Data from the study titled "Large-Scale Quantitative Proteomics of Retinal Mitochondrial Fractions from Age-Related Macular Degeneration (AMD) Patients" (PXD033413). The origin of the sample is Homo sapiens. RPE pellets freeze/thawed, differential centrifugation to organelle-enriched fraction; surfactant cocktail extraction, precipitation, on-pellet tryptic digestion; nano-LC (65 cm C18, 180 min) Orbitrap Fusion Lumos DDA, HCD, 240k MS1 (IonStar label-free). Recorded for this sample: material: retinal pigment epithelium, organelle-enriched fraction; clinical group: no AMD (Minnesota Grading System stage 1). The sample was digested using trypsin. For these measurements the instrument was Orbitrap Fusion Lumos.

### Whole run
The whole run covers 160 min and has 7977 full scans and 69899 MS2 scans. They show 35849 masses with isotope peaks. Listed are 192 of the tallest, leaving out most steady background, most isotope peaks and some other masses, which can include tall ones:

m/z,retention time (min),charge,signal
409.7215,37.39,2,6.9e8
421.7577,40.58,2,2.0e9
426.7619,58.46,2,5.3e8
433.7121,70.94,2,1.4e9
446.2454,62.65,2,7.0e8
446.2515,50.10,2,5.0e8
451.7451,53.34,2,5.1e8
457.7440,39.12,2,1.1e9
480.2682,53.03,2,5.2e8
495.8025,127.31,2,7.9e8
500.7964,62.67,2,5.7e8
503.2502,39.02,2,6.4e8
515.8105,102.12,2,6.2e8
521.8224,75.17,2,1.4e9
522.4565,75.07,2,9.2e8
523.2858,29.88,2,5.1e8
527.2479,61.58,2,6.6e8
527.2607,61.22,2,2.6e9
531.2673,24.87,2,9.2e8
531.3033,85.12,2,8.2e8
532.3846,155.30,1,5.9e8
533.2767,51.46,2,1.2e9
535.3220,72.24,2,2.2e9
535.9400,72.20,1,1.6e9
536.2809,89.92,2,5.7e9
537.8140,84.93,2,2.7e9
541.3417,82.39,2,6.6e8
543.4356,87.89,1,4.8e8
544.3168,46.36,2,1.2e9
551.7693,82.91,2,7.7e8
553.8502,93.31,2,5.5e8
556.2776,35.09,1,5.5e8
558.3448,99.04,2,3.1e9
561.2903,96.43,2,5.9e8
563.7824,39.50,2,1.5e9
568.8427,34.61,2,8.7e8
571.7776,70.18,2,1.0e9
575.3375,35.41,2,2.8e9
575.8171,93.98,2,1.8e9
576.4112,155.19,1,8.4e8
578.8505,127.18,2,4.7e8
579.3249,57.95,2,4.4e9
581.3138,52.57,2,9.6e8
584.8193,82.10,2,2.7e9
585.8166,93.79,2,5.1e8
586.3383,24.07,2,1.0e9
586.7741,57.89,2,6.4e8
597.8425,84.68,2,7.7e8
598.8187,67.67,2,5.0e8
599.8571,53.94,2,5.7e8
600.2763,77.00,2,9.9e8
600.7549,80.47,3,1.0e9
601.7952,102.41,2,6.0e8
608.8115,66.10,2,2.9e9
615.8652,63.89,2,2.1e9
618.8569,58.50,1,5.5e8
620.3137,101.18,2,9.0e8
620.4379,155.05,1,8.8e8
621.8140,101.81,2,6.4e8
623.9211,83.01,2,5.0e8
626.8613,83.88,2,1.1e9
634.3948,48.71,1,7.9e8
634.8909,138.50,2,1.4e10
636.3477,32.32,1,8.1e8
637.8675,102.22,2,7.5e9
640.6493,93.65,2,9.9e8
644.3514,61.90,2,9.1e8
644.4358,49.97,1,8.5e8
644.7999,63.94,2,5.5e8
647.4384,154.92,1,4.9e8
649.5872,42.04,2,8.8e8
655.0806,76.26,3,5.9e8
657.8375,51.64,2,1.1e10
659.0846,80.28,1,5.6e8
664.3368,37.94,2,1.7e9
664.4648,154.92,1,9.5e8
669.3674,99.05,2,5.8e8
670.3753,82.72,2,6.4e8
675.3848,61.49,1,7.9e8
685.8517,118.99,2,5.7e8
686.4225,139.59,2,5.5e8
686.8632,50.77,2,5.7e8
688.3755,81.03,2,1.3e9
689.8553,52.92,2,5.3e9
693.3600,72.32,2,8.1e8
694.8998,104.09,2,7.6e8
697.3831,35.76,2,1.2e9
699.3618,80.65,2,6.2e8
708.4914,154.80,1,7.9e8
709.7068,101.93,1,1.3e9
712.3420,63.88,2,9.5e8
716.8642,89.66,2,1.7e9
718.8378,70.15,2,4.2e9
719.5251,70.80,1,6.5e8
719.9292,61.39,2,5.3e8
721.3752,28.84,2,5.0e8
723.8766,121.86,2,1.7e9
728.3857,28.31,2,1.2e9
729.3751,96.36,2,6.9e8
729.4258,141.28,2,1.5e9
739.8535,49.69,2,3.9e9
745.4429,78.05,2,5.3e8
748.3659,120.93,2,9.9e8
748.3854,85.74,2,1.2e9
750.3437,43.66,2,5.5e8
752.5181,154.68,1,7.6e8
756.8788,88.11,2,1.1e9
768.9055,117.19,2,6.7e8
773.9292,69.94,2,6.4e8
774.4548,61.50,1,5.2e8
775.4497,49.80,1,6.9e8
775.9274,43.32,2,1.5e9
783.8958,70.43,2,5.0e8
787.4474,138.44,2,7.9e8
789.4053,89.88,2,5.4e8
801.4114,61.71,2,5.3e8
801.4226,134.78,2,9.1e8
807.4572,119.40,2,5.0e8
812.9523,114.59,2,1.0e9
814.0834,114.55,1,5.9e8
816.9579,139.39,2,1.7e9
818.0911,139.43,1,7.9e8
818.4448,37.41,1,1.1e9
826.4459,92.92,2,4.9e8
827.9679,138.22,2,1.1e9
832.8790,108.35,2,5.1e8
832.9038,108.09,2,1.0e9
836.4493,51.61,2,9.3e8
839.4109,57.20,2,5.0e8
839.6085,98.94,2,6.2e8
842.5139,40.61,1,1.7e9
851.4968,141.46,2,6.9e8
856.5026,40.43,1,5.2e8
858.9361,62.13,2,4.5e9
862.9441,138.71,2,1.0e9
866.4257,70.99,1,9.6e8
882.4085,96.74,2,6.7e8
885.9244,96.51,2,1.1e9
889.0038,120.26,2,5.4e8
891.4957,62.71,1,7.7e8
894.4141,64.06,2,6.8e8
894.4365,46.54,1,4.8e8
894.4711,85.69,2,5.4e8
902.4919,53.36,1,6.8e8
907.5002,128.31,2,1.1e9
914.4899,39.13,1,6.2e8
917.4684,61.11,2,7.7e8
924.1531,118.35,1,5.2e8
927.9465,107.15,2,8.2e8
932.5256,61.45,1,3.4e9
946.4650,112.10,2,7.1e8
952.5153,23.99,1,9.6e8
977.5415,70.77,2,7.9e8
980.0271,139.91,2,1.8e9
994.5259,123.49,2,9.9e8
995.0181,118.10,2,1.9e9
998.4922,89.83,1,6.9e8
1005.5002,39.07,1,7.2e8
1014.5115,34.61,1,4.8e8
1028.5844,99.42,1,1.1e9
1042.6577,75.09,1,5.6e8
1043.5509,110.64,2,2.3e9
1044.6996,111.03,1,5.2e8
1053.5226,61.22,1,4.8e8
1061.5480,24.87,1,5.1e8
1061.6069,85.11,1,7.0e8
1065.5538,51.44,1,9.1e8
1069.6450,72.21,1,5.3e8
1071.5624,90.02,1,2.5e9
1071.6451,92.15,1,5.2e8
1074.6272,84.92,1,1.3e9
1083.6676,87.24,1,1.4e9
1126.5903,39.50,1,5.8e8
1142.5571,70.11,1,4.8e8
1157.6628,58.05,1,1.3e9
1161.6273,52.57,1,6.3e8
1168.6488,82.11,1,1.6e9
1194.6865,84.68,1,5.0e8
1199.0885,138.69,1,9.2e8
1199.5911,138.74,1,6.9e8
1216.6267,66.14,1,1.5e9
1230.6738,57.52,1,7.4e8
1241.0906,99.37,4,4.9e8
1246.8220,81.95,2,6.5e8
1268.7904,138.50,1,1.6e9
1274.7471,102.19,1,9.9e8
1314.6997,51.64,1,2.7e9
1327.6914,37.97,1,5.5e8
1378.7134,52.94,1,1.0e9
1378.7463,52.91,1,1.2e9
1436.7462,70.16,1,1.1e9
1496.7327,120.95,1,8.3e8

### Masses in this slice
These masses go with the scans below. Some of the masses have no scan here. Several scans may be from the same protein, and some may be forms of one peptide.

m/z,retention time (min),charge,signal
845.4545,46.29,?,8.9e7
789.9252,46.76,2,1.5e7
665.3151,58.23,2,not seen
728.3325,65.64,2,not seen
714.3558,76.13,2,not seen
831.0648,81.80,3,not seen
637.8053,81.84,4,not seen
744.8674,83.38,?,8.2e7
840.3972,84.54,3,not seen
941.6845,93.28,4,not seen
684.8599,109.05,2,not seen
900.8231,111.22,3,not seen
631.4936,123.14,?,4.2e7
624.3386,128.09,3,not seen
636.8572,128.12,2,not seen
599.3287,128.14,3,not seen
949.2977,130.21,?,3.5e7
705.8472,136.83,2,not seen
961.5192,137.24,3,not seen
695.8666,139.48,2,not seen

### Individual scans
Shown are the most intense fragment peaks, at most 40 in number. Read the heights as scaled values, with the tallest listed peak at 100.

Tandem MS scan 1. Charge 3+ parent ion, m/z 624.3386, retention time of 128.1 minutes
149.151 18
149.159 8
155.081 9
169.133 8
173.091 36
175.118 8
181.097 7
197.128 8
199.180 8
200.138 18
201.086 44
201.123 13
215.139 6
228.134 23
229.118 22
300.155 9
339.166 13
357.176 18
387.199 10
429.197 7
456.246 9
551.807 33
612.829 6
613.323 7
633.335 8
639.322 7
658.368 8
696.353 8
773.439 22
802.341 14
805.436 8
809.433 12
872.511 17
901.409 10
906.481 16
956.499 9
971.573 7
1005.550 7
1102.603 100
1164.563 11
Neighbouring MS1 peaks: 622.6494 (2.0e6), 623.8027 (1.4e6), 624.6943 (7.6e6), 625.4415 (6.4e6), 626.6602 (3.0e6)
What it could be:
1) AEVEINIPVTFH(cam)GLFK [0.65]
2) something unlisted [0.35]
From: Retinoid isomerohydrolase (RPE65, Q16518), if the peptide is right
Labelled peaks: 1102.603 (y9), 201.086 (b2), 173.091 (a2), 551.807 (y9^2), 228.134 (int IN), 229.118 (int EV), 200.138 (int IN-28), 357.176 (int EIN), 906.481 (y7), 339.166 (int EIN-18), 201.123 (int VT), 300.155 (b3), 456.246 (int VEIN), 658.368 (y5), 805.436 (y6), 197.128 (int PV), 169.133 (int PV-28), 639.322 (int PVTFH(cam)), 1005.550 (y8), 429.197 (b4)

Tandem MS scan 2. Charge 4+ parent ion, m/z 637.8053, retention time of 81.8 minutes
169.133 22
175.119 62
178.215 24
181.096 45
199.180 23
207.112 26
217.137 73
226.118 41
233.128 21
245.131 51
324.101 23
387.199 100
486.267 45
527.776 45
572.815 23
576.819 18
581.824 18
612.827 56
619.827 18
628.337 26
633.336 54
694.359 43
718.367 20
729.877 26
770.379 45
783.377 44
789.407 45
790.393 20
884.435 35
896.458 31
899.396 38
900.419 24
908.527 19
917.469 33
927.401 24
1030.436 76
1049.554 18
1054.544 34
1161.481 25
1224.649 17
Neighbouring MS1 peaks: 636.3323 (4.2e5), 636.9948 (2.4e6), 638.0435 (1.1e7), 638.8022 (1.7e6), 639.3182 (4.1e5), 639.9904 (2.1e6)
What it could be:
1) YC(cam)GK(cam)PYTYAYGLGLNHFVPDR [0.70]
2) something unlisted [0.30]
From: Retinoid isomerohydrolase (RPE65, Q16518), if the peptide is right
Labelled peaks: 387.199 (y3), 175.119 (y1), 612.827 (y11^2), 633.336 (y5), 486.267 (y4), 527.776 (y9^2), 694.359 (y12^2), 884.435 (y7), 1054.544 (y9), 729.877 (y13^2), 927.401 (b7), 324.101 (b2), 1224.649 (y11)

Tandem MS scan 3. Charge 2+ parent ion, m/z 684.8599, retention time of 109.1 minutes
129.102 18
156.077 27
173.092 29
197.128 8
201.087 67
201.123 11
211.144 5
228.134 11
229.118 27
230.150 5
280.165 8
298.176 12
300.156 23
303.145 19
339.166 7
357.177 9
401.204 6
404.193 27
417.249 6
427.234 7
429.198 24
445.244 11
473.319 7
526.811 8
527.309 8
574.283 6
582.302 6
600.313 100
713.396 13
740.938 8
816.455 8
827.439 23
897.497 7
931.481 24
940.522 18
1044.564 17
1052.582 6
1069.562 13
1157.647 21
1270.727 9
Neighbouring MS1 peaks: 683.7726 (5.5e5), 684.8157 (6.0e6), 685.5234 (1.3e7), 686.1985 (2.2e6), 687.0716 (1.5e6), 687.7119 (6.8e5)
What it could be:
1) AEVEINIPVTFH [0.99]
From: Retinoid isomerohydrolase (RPE65, Q16518)
Labelled peaks: 600.313 (y5), 201.087 (b2), 173.092 (a2), 229.118 (int EV), 156.077 (y1), 404.193 (y3), 429.198 (b4), 827.439 (y7), 300.156 (b3), 303.145 (y2), 940.522 (y8), 713.396 (y6), 1069.562 (y9), 298.176 (int PVT), 201.123 (int VT), 228.134 (int IN), 445.244 (int PVTF), 357.177 (int EIN), 280.165 (int PVT-18), 197.128 (int PV), 339.166 (int EIN-18), 582.302 (y5-18), 401.204 (a4), 211.144 (int IP)

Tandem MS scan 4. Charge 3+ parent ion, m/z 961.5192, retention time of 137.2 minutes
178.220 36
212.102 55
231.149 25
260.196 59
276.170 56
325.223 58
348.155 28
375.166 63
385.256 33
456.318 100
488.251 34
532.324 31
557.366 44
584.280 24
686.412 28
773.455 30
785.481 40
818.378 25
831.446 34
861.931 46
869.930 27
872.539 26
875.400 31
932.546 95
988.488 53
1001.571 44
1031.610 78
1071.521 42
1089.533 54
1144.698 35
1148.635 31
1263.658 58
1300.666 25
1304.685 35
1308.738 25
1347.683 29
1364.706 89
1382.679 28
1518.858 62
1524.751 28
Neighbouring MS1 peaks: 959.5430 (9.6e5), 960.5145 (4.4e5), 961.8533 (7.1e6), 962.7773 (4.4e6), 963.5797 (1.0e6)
What it could be:
1) FKPSYVHSFGLTPNYIVFVETPVKI [0.90]
From: Retinoid isomerohydrolase (RPE65, Q16518)
Labelled peaks: 456.318 (y4), 932.546 (y8), 1364.706 (b12), 1031.610 (y9), 375.166 (int PNY), 1518.858 (y13), 260.196 (y2), 1263.658 (b11), 325.223 (int PVK), 276.170 (b2), 212.102 (int PN), 557.366 (y5), 785.481 (y7), 1144.698 (y10), 488.251 (int PNYI), 1347.683 (b12-17), 348.155 (int PSY), 686.412 (y6), 869.930 (b15^2), 584.280 (int PSYVH)

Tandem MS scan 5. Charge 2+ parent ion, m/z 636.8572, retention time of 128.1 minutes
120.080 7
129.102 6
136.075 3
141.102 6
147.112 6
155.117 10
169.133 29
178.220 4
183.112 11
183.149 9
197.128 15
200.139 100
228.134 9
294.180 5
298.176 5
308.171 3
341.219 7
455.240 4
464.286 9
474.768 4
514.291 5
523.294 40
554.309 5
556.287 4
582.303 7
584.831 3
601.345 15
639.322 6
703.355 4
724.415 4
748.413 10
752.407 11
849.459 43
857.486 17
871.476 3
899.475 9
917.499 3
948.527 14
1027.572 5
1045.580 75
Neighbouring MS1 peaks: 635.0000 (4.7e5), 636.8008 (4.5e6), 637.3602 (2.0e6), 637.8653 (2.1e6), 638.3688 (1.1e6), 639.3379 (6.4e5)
What it could be:
1) NIPVTFHGLFK [0.99]
From: Retinoid isomerohydrolase (RPE65, Q16518)
Labelled peaks: 200.139 (a2), 1045.580 (y9), 849.459 (y7), 523.294 (y9^2), 169.133 (int PV-28), 197.128 (int PV), 601.345 (y5), 948.527 (y8), 748.413 (y6), 464.286 (y4), 228.134 (b2), 582.303 (int PVTFH), 120.080 (imm F), 147.112 (y1), 639.322 (int PVTFHG), 129.102 (y1-18), 514.291 (y9-18^2), 298.176 (int PVT), 294.180 (y2), 1027.572 (y9-18), 455.240 (int FHGL), 474.768 (y8^2), 308.171 (int HGL)

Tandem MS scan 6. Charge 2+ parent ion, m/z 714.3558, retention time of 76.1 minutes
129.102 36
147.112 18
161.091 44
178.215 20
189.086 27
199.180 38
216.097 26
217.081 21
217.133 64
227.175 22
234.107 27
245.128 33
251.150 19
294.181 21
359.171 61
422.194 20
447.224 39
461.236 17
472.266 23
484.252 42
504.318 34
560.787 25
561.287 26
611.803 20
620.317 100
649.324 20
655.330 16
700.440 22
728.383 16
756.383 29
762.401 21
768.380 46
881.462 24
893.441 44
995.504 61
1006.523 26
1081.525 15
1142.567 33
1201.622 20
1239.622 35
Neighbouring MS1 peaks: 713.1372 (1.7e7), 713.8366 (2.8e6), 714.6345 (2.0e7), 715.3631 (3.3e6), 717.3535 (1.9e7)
What it could be:
1) TSPFNLFHHINT [0.99]
From: Retinoid isomerohydrolase (RPE65, Q16518)
Labelled peaks: 620.317 (y10^2), 217.133 (int PF-28), 359.171 (int PFN), 995.504 (y8), 768.380 (y6), 161.091 (a2), 484.252 (y4), 1239.622 (y10), 245.128 (int PF), 1142.567 (y9), 756.383 (int PFNLFH), 189.086 (b2), 234.107 (y2), 216.097 (y2-18), 881.462 (y7), 217.081 (y2-17), 611.803 (y10-17^2), 422.194 (int FHH), 251.150 (int HI), 655.330 (y11-17^2), 1081.525 (b9)

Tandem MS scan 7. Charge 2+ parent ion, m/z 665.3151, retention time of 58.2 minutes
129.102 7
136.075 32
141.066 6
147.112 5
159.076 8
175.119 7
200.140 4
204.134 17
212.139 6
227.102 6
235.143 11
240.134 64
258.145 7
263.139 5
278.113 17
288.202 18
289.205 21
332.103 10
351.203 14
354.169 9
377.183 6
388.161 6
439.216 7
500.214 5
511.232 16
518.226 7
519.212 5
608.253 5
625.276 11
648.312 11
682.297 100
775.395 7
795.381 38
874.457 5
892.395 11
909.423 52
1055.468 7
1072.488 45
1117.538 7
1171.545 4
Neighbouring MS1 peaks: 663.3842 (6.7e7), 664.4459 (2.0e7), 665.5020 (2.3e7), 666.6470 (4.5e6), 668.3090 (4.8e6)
What it could be:
1) GTVYNIGNC(cam)FGK [0.99]
From: Retinoid isomerohydrolase (RPE65, Q16518)
Labelled peaks: 682.297 (y6), 240.134 (b3-18), 909.423 (y8), 1072.488 (y9), 795.381 (y7), 136.075 (imm Y), 278.113 (int YN), 204.134 (y2), 511.232 (y4), 351.203 (y3), 625.276 (y5), 235.143 (int VY-28), 892.395 (y8-17), 332.103 (int GNC(cam)), 159.076 (b2), 258.145 (b3), 1055.468 (y9-17), 518.226 (b5-17), 129.102 (y1-18), 377.183 (int VYN), 141.066 (b2-18), 147.112 (y1), 608.253 (y5-17), 263.139 (int VY), 1171.545 (y10)

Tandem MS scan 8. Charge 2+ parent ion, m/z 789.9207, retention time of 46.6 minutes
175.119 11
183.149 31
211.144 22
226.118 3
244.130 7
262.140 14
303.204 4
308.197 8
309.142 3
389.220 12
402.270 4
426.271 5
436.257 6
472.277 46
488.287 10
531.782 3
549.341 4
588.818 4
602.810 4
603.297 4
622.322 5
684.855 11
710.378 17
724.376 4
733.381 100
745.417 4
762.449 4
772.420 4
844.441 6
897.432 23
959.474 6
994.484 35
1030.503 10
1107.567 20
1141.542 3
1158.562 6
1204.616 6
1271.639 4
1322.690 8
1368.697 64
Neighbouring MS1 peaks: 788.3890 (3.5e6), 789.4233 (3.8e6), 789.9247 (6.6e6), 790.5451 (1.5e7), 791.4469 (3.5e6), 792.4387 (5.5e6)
What it could be:
1) IPPLQADKEDPIS(fo)K [0.90]
From: Retinoid isomerohydrolase (RPE65, Q16518)
Labelled peaks: 733.381 (y13^2), 1368.697 (y12), 472.277 (y4), 183.149 (a2), 211.144 (b2), 1107.567 (b10), 262.140 (y2), 684.855 (y12^2), 1030.503 (y9), 308.197 (b3), 244.130 (y2-18), 1158.562 (y10), 844.441 (y7), 1204.616 (b11), 436.257 (int PPLQ), 959.474 (y8), 622.322 (int PPLQAD), 602.810 (b11^2), 724.376 (y13-18^2), 1271.639 (y11), 549.341 (b5), 1141.542 (y10-17)

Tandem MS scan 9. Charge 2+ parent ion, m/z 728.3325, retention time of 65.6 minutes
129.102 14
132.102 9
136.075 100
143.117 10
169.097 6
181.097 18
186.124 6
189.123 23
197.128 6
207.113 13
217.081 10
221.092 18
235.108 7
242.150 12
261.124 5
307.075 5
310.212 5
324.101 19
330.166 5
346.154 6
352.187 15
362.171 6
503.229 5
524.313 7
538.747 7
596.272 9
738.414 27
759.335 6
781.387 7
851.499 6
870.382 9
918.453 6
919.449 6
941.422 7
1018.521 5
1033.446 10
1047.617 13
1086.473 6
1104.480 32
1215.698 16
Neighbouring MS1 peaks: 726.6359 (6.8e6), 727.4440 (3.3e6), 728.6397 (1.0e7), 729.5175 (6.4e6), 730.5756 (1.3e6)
What it could be:
1) YC(cam)GKPYTYAYGL [0.99]
From: Retinoid isomerohydrolase (RPE65, Q16518)
Labelled peaks: 136.075 (imm Y), 1104.480 (b9), 189.123 (y2), 324.101 (b2), 221.092 (int YG), 352.187 (y3), 207.113 (int YA-28), 1033.446 (b8), 870.382 (b7), 132.102 (y1), 596.272 (int PYTYA), 235.108 (int YA), 1086.473 (b9-18), 186.124 (int GK), 362.171 (int PYT), 759.335 (int PYTYAY), 346.154 (int C(cam)GK), 261.124 (int PY)

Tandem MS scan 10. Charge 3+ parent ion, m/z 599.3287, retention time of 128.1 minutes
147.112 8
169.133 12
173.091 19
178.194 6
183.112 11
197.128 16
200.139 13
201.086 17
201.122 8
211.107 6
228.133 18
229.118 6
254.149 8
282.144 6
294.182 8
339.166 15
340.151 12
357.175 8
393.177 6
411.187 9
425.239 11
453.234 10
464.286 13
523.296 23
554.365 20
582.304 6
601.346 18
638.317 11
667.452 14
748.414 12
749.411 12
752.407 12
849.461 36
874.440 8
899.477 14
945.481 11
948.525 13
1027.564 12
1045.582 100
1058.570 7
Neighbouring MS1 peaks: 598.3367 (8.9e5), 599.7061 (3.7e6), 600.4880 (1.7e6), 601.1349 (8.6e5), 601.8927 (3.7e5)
Against scan 5, this peptide measures about 523.26 Da heavier. Recurring here: scan 5's y2, y4, y5, y6, y7, y8, y9 and y9^2.
What it could be:
1) AEVE(-h2o)INIPVTFHGLFK [0.70]
2) AE(-h2o)VEINIPVTFHGLFK [0.10]
3) something unlisted [0.20]
From: Retinoid isomerohydrolase (RPE65, Q16518), if the peptide is right
Labelled peaks for the first candidate: 1045.582 (y9), 849.461 (y7), 523.296 (y9^2), 173.091 (a2), 228.133 (int IN), 601.346 (y5), 201.086 (b2), 197.128 (int PV), 339.166 (int E(-h2o)IN), 464.286 (y4), 948.525 (y8), 200.139 (int IN-28), 340.151 (int EVE(-h2o)), 748.414 (y6), 169.133 (int PV-28), 1027.564 (y9-18), 638.317 (b6), 183.112 (int VE(-h2o)-28), 425.239 (y7^2), 453.234 (int EVE(-h2o)I), 411.187 (b4), 294.182 (y2), 147.112 (y1), 201.122 (int VT), 229.118 (int EV), 393.177 (b4-18), 211.107 (int VE(-h2o)), 282.144 (b3-18), 582.304 (int PVTFH)

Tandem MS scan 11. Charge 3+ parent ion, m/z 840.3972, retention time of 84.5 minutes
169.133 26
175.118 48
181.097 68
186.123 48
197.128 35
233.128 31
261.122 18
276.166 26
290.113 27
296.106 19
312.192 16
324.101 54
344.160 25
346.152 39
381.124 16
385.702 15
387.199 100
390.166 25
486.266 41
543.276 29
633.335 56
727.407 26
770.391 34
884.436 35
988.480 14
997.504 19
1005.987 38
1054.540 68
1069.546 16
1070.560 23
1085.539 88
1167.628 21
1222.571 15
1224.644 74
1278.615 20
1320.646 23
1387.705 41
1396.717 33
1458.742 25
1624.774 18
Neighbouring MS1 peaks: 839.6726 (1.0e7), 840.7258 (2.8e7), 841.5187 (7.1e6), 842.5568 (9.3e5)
What it could be:
1) YC(cam)GKPYT(fo)YAYGLGLNHFVPDR [0.85]
2) something unlisted [0.15]
From: Retinoid isomerohydrolase (RPE65, Q16518)
Labelled peaks: 387.199 (y3), 1224.644 (y11), 1054.540 (y9), 633.335 (y5), 324.101 (b2), 175.118 (y1), 186.123 (int GK), 1387.705 (y12), 486.266 (y4), 346.152 (int C(cam)GK), 1005.987 (y17^2), 197.128 (int VP), 884.436 (y7), 770.391 (y6), 233.128 (int PY-28), 169.133 (int VP-28), 1458.742 (y13), 390.166 (int PYT(fo)), 1167.628 (y10), 296.106 (a2), 261.122 (int PY), 381.124 (b3), 385.702 (y6^2)

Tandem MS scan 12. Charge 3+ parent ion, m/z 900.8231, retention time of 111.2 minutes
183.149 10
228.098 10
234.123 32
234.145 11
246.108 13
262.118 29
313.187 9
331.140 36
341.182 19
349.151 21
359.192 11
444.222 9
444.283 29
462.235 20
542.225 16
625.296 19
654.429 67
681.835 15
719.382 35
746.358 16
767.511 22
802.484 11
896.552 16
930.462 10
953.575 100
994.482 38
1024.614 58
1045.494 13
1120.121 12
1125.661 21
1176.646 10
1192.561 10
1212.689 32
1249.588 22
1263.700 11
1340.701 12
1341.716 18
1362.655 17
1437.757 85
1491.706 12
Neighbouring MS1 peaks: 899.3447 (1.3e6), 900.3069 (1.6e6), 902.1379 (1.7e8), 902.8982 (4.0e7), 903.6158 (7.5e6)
What it could be:
1) NFSIAYNIVKIPPLQADKEDPISK [0.90]
From: Retinoid isomerohydrolase (RPE65, Q16518)
Labelled peaks: 1437.757 (y13), 331.140 (b3-18), 719.382 (y13^2), 234.123 (a2), 262.118 (b2), 444.283 (y4), 349.151 (b3), 462.235 (b4), 1341.716 (y12 13C), 1340.701 (y12), 1120.121 (y20^2), 234.145 (y2), 1263.700 (b11), 444.222 (b4-18), 313.187 (int LQA)
Probable second peptide in the scan: KTFSHELSDFGLESTAGEIPVVAIR, 3+, precursor 901.80. Ions: 654.429 (y6), 767.511 (y7), 896.552 (y8), 930.462 (b8), 953.575 (y9), 1024.614 (y10), 1045.494 (b9), 1125.661 (y11), 1192.561 (b10), 1212.689 (y12), 1249.588 (b11), 1491.706 (b13)

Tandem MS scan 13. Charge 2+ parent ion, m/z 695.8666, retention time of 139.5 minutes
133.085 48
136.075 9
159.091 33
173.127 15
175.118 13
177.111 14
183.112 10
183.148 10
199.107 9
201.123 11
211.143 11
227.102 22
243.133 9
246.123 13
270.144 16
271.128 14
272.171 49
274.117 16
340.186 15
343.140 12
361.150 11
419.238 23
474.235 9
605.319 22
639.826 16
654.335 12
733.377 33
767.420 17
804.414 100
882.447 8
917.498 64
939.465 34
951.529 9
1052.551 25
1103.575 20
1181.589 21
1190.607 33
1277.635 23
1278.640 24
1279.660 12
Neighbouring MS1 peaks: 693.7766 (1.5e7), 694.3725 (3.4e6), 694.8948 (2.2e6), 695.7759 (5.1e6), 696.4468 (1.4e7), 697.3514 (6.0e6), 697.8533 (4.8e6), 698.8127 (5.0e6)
What it could be:
1) ISSWLAQWFPR [0.99]
From: CDGSH iron-sulfur domain-containing protein 3, mitochondrial (CISD3, P0C7P0)
Labelled peaks: 804.414 (y6), 917.498 (y7), 272.171 (y2), 159.091 (imm W), 1190.607 (y9), 733.377 (y5), 1278.640 (y10 13C), 1277.635 (y10), 419.238 (y3), 605.319 (y4), 1103.575 (y8), 270.144 (b3-18), 274.117 (int SW), 173.127 (a2), 175.118 (y1), 246.123 (int SW-28), 343.140 (int SSW-18), 361.150 (int SSW), 201.123 (b2), 183.112 (b2-18), 474.235 (b4)

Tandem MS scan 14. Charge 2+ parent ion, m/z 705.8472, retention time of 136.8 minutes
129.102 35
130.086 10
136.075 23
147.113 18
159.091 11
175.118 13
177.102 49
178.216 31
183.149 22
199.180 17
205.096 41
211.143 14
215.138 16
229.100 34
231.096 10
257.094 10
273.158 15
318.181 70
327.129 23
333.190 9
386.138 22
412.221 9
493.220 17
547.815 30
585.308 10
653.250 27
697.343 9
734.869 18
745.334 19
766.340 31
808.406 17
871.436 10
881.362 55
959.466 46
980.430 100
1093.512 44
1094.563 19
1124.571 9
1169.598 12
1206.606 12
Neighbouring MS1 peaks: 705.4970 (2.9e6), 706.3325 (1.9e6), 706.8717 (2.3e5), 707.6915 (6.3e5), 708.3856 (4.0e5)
What it could be:
1) GFLIVDLC(cam)C(cam)WK [0.99]
From: Retinoid isomerohydrolase (RPE65, Q16518)
Labelled peaks: 980.430 (y7), 318.181 (b3), 881.362 (y6), 177.102 (a2), 1093.512 (y8), 205.096 (b2), 129.102 (y1-18), 766.340 (y5), 653.250 (y4), 147.113 (y1), 493.220 (y3), 1206.606 (y9), 159.091 (imm W), 130.086 (y1-17), 333.190 (y2)

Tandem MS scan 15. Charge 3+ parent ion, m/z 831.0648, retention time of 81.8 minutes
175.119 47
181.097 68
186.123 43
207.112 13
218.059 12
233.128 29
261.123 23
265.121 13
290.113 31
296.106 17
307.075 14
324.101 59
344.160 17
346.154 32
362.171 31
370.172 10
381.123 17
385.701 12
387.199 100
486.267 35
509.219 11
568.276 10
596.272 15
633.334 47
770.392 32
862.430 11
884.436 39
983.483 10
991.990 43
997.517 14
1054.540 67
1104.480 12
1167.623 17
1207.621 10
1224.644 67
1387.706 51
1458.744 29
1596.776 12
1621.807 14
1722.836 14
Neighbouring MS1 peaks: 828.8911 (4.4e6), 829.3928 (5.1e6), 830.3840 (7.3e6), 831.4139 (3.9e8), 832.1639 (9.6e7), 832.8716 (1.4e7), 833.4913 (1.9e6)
Against scan 11, the neutral mass is about 28.00 Da lighter. Shared peaks include that scan's y6, y6^2, y7, y9, y10, y11, y12 and y13. Moved by the same mass, divided by the ion's charge: that scan's y17^2 to 991.990.
What it could be:
1) YC(cam)GKPYTYAYGLGLNHFVPDR [0.99]
From: Retinoid isomerohydrolase (RPE65, Q16518)
Labelled peaks: 387.199 (y3), 1224.644 (y11), 1054.540 (y9), 324.101 (b2), 1387.706 (y12), 633.334 (y5), 175.119 (y1), 186.123 (int GK), 991.990 (y17^2), 884.436 (y7), 486.267 (y4), 770.392 (y6), 346.154 (int C(cam)GK), 362.171 (int PYT), 233.128 (int PY-28), 1458.744 (y13), 261.123 (int PY), 1167.623 (y10), 344.160 (int PYT-18), 381.123 (b3), 296.106 (a2), 596.272 (int PYTYA), 1621.807 (y14), 997.517 (y8), 1104.480 (b9), 385.701 (y6^2), 218.059 (int C(cam)G), 509.219 (b4), 983.483 (y17-17^2), 370.172 (y3-17), 1207.621 (y11-17)

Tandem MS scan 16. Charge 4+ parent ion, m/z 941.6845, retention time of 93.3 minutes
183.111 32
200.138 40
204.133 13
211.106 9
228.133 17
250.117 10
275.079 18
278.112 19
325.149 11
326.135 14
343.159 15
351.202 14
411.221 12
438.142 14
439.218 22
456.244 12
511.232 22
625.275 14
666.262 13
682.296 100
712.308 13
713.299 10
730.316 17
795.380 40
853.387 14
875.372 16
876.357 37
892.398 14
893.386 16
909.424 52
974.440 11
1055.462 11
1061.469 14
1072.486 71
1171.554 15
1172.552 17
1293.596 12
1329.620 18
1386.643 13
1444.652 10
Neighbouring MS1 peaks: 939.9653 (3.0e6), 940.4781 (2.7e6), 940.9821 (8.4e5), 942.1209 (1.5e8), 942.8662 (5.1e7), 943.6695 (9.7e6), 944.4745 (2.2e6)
Against scan 7, the neutral mass is about 2434.09 Da heavier. Recurring here: that scan's y3, y4, y5, y6, y7, y8, y9 and y10.
What it could be:
1) QVDLC(cam)NYVSVNGATAHPHIENDGTVYNIGNC(cam)FGK [0.99]
From: Retinoid isomerohydrolase (RPE65, Q16518)
Labelled peaks: 682.296 (y6), 1072.486 (y9), 909.424 (y8), 795.380 (y7), 200.138 (a2), 876.357 (b7-17), 439.218 (b4-17), 511.232 (y4), 278.112 (int NY), 1329.620 (y12), 275.079 (int C(cam)N), 730.316 (b6), 228.133 (b2), 1172.552 (y21^2), 893.386 (b7), 875.372 (b7-18), 343.159 (b3), 1171.554 (y10), 326.135 (b3-17), 438.142 (int C(cam)NY), 892.398 (y8-17), 1061.469 (b9-18), 351.202 (y3), 625.275 (y5), 204.133 (y2), 712.308 (b6-18), 1386.643 (y26^2), 456.244 (b4), 1293.596 (y24^2), 974.440 (b8-18), 325.149 (b3-18), 1055.462 (y9-17), 713.299 (b6-17), 1444.652 (y13), 250.117 (int NY-28), 211.106 (b2-17)

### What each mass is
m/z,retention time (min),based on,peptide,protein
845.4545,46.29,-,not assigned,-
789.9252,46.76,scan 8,IPPLQADKEDPIS(fo)K,RPE65
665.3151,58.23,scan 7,GTVYNIGNC(cam)FGK,RPE65
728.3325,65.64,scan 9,YC(cam)GKPYTYAYGL,RPE65
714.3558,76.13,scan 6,TSPFNLFHHINT,RPE65
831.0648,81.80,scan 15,YC(cam)GKPYTYAYGLGLNHFVPDR,RPE65
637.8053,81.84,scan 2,YC(cam)GK(cam)PYTYAYGLGLNHFVPDR (uncertain),"RPE65, if the peptide is right"
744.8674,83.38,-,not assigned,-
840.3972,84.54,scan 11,YC(cam)GKPYT(fo)YAYGLGLNHFVPDR,RPE65
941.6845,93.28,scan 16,QVDLC(cam)NYVSVNGATAHPHIENDGTVYNIGNC(cam)FGK,RPE65
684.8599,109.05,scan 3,AEVEINIPVTFH,RPE65
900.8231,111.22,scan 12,NFSIAYNIVKIPPLQADKEDPISK,RPE65
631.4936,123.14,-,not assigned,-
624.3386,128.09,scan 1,AEVEINIPVTFH(cam)GLFK (uncertain),"RPE65, if the peptide is right"
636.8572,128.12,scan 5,NIPVTFHGLFK,RPE65
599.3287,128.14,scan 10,AEVE(-h2o)INIPVTFHGLFK (uncertain),"RPE65, if the peptide is right"
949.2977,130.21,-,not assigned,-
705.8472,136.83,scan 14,GFLIVDLC(cam)C(cam)WK,RPE65
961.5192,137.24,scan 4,FKPSYVHSFGLTPNYIVFVETPVKI,RPE65
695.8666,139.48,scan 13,ISSWLAQWFPR,CISD3

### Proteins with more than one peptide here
- Scans 3, 4, 5, 6, 7, 8, 9, 11, 12, 14, 15 and 16: 11 peptides of Retinoid isomerohydrolase (RPE65, Q16518). These scans cover residues 165-222, 235-259, 306-317, 322-332, 426-446 and 516-531 of its 533 residues. Scans 1, 2 and 10 may belong here too.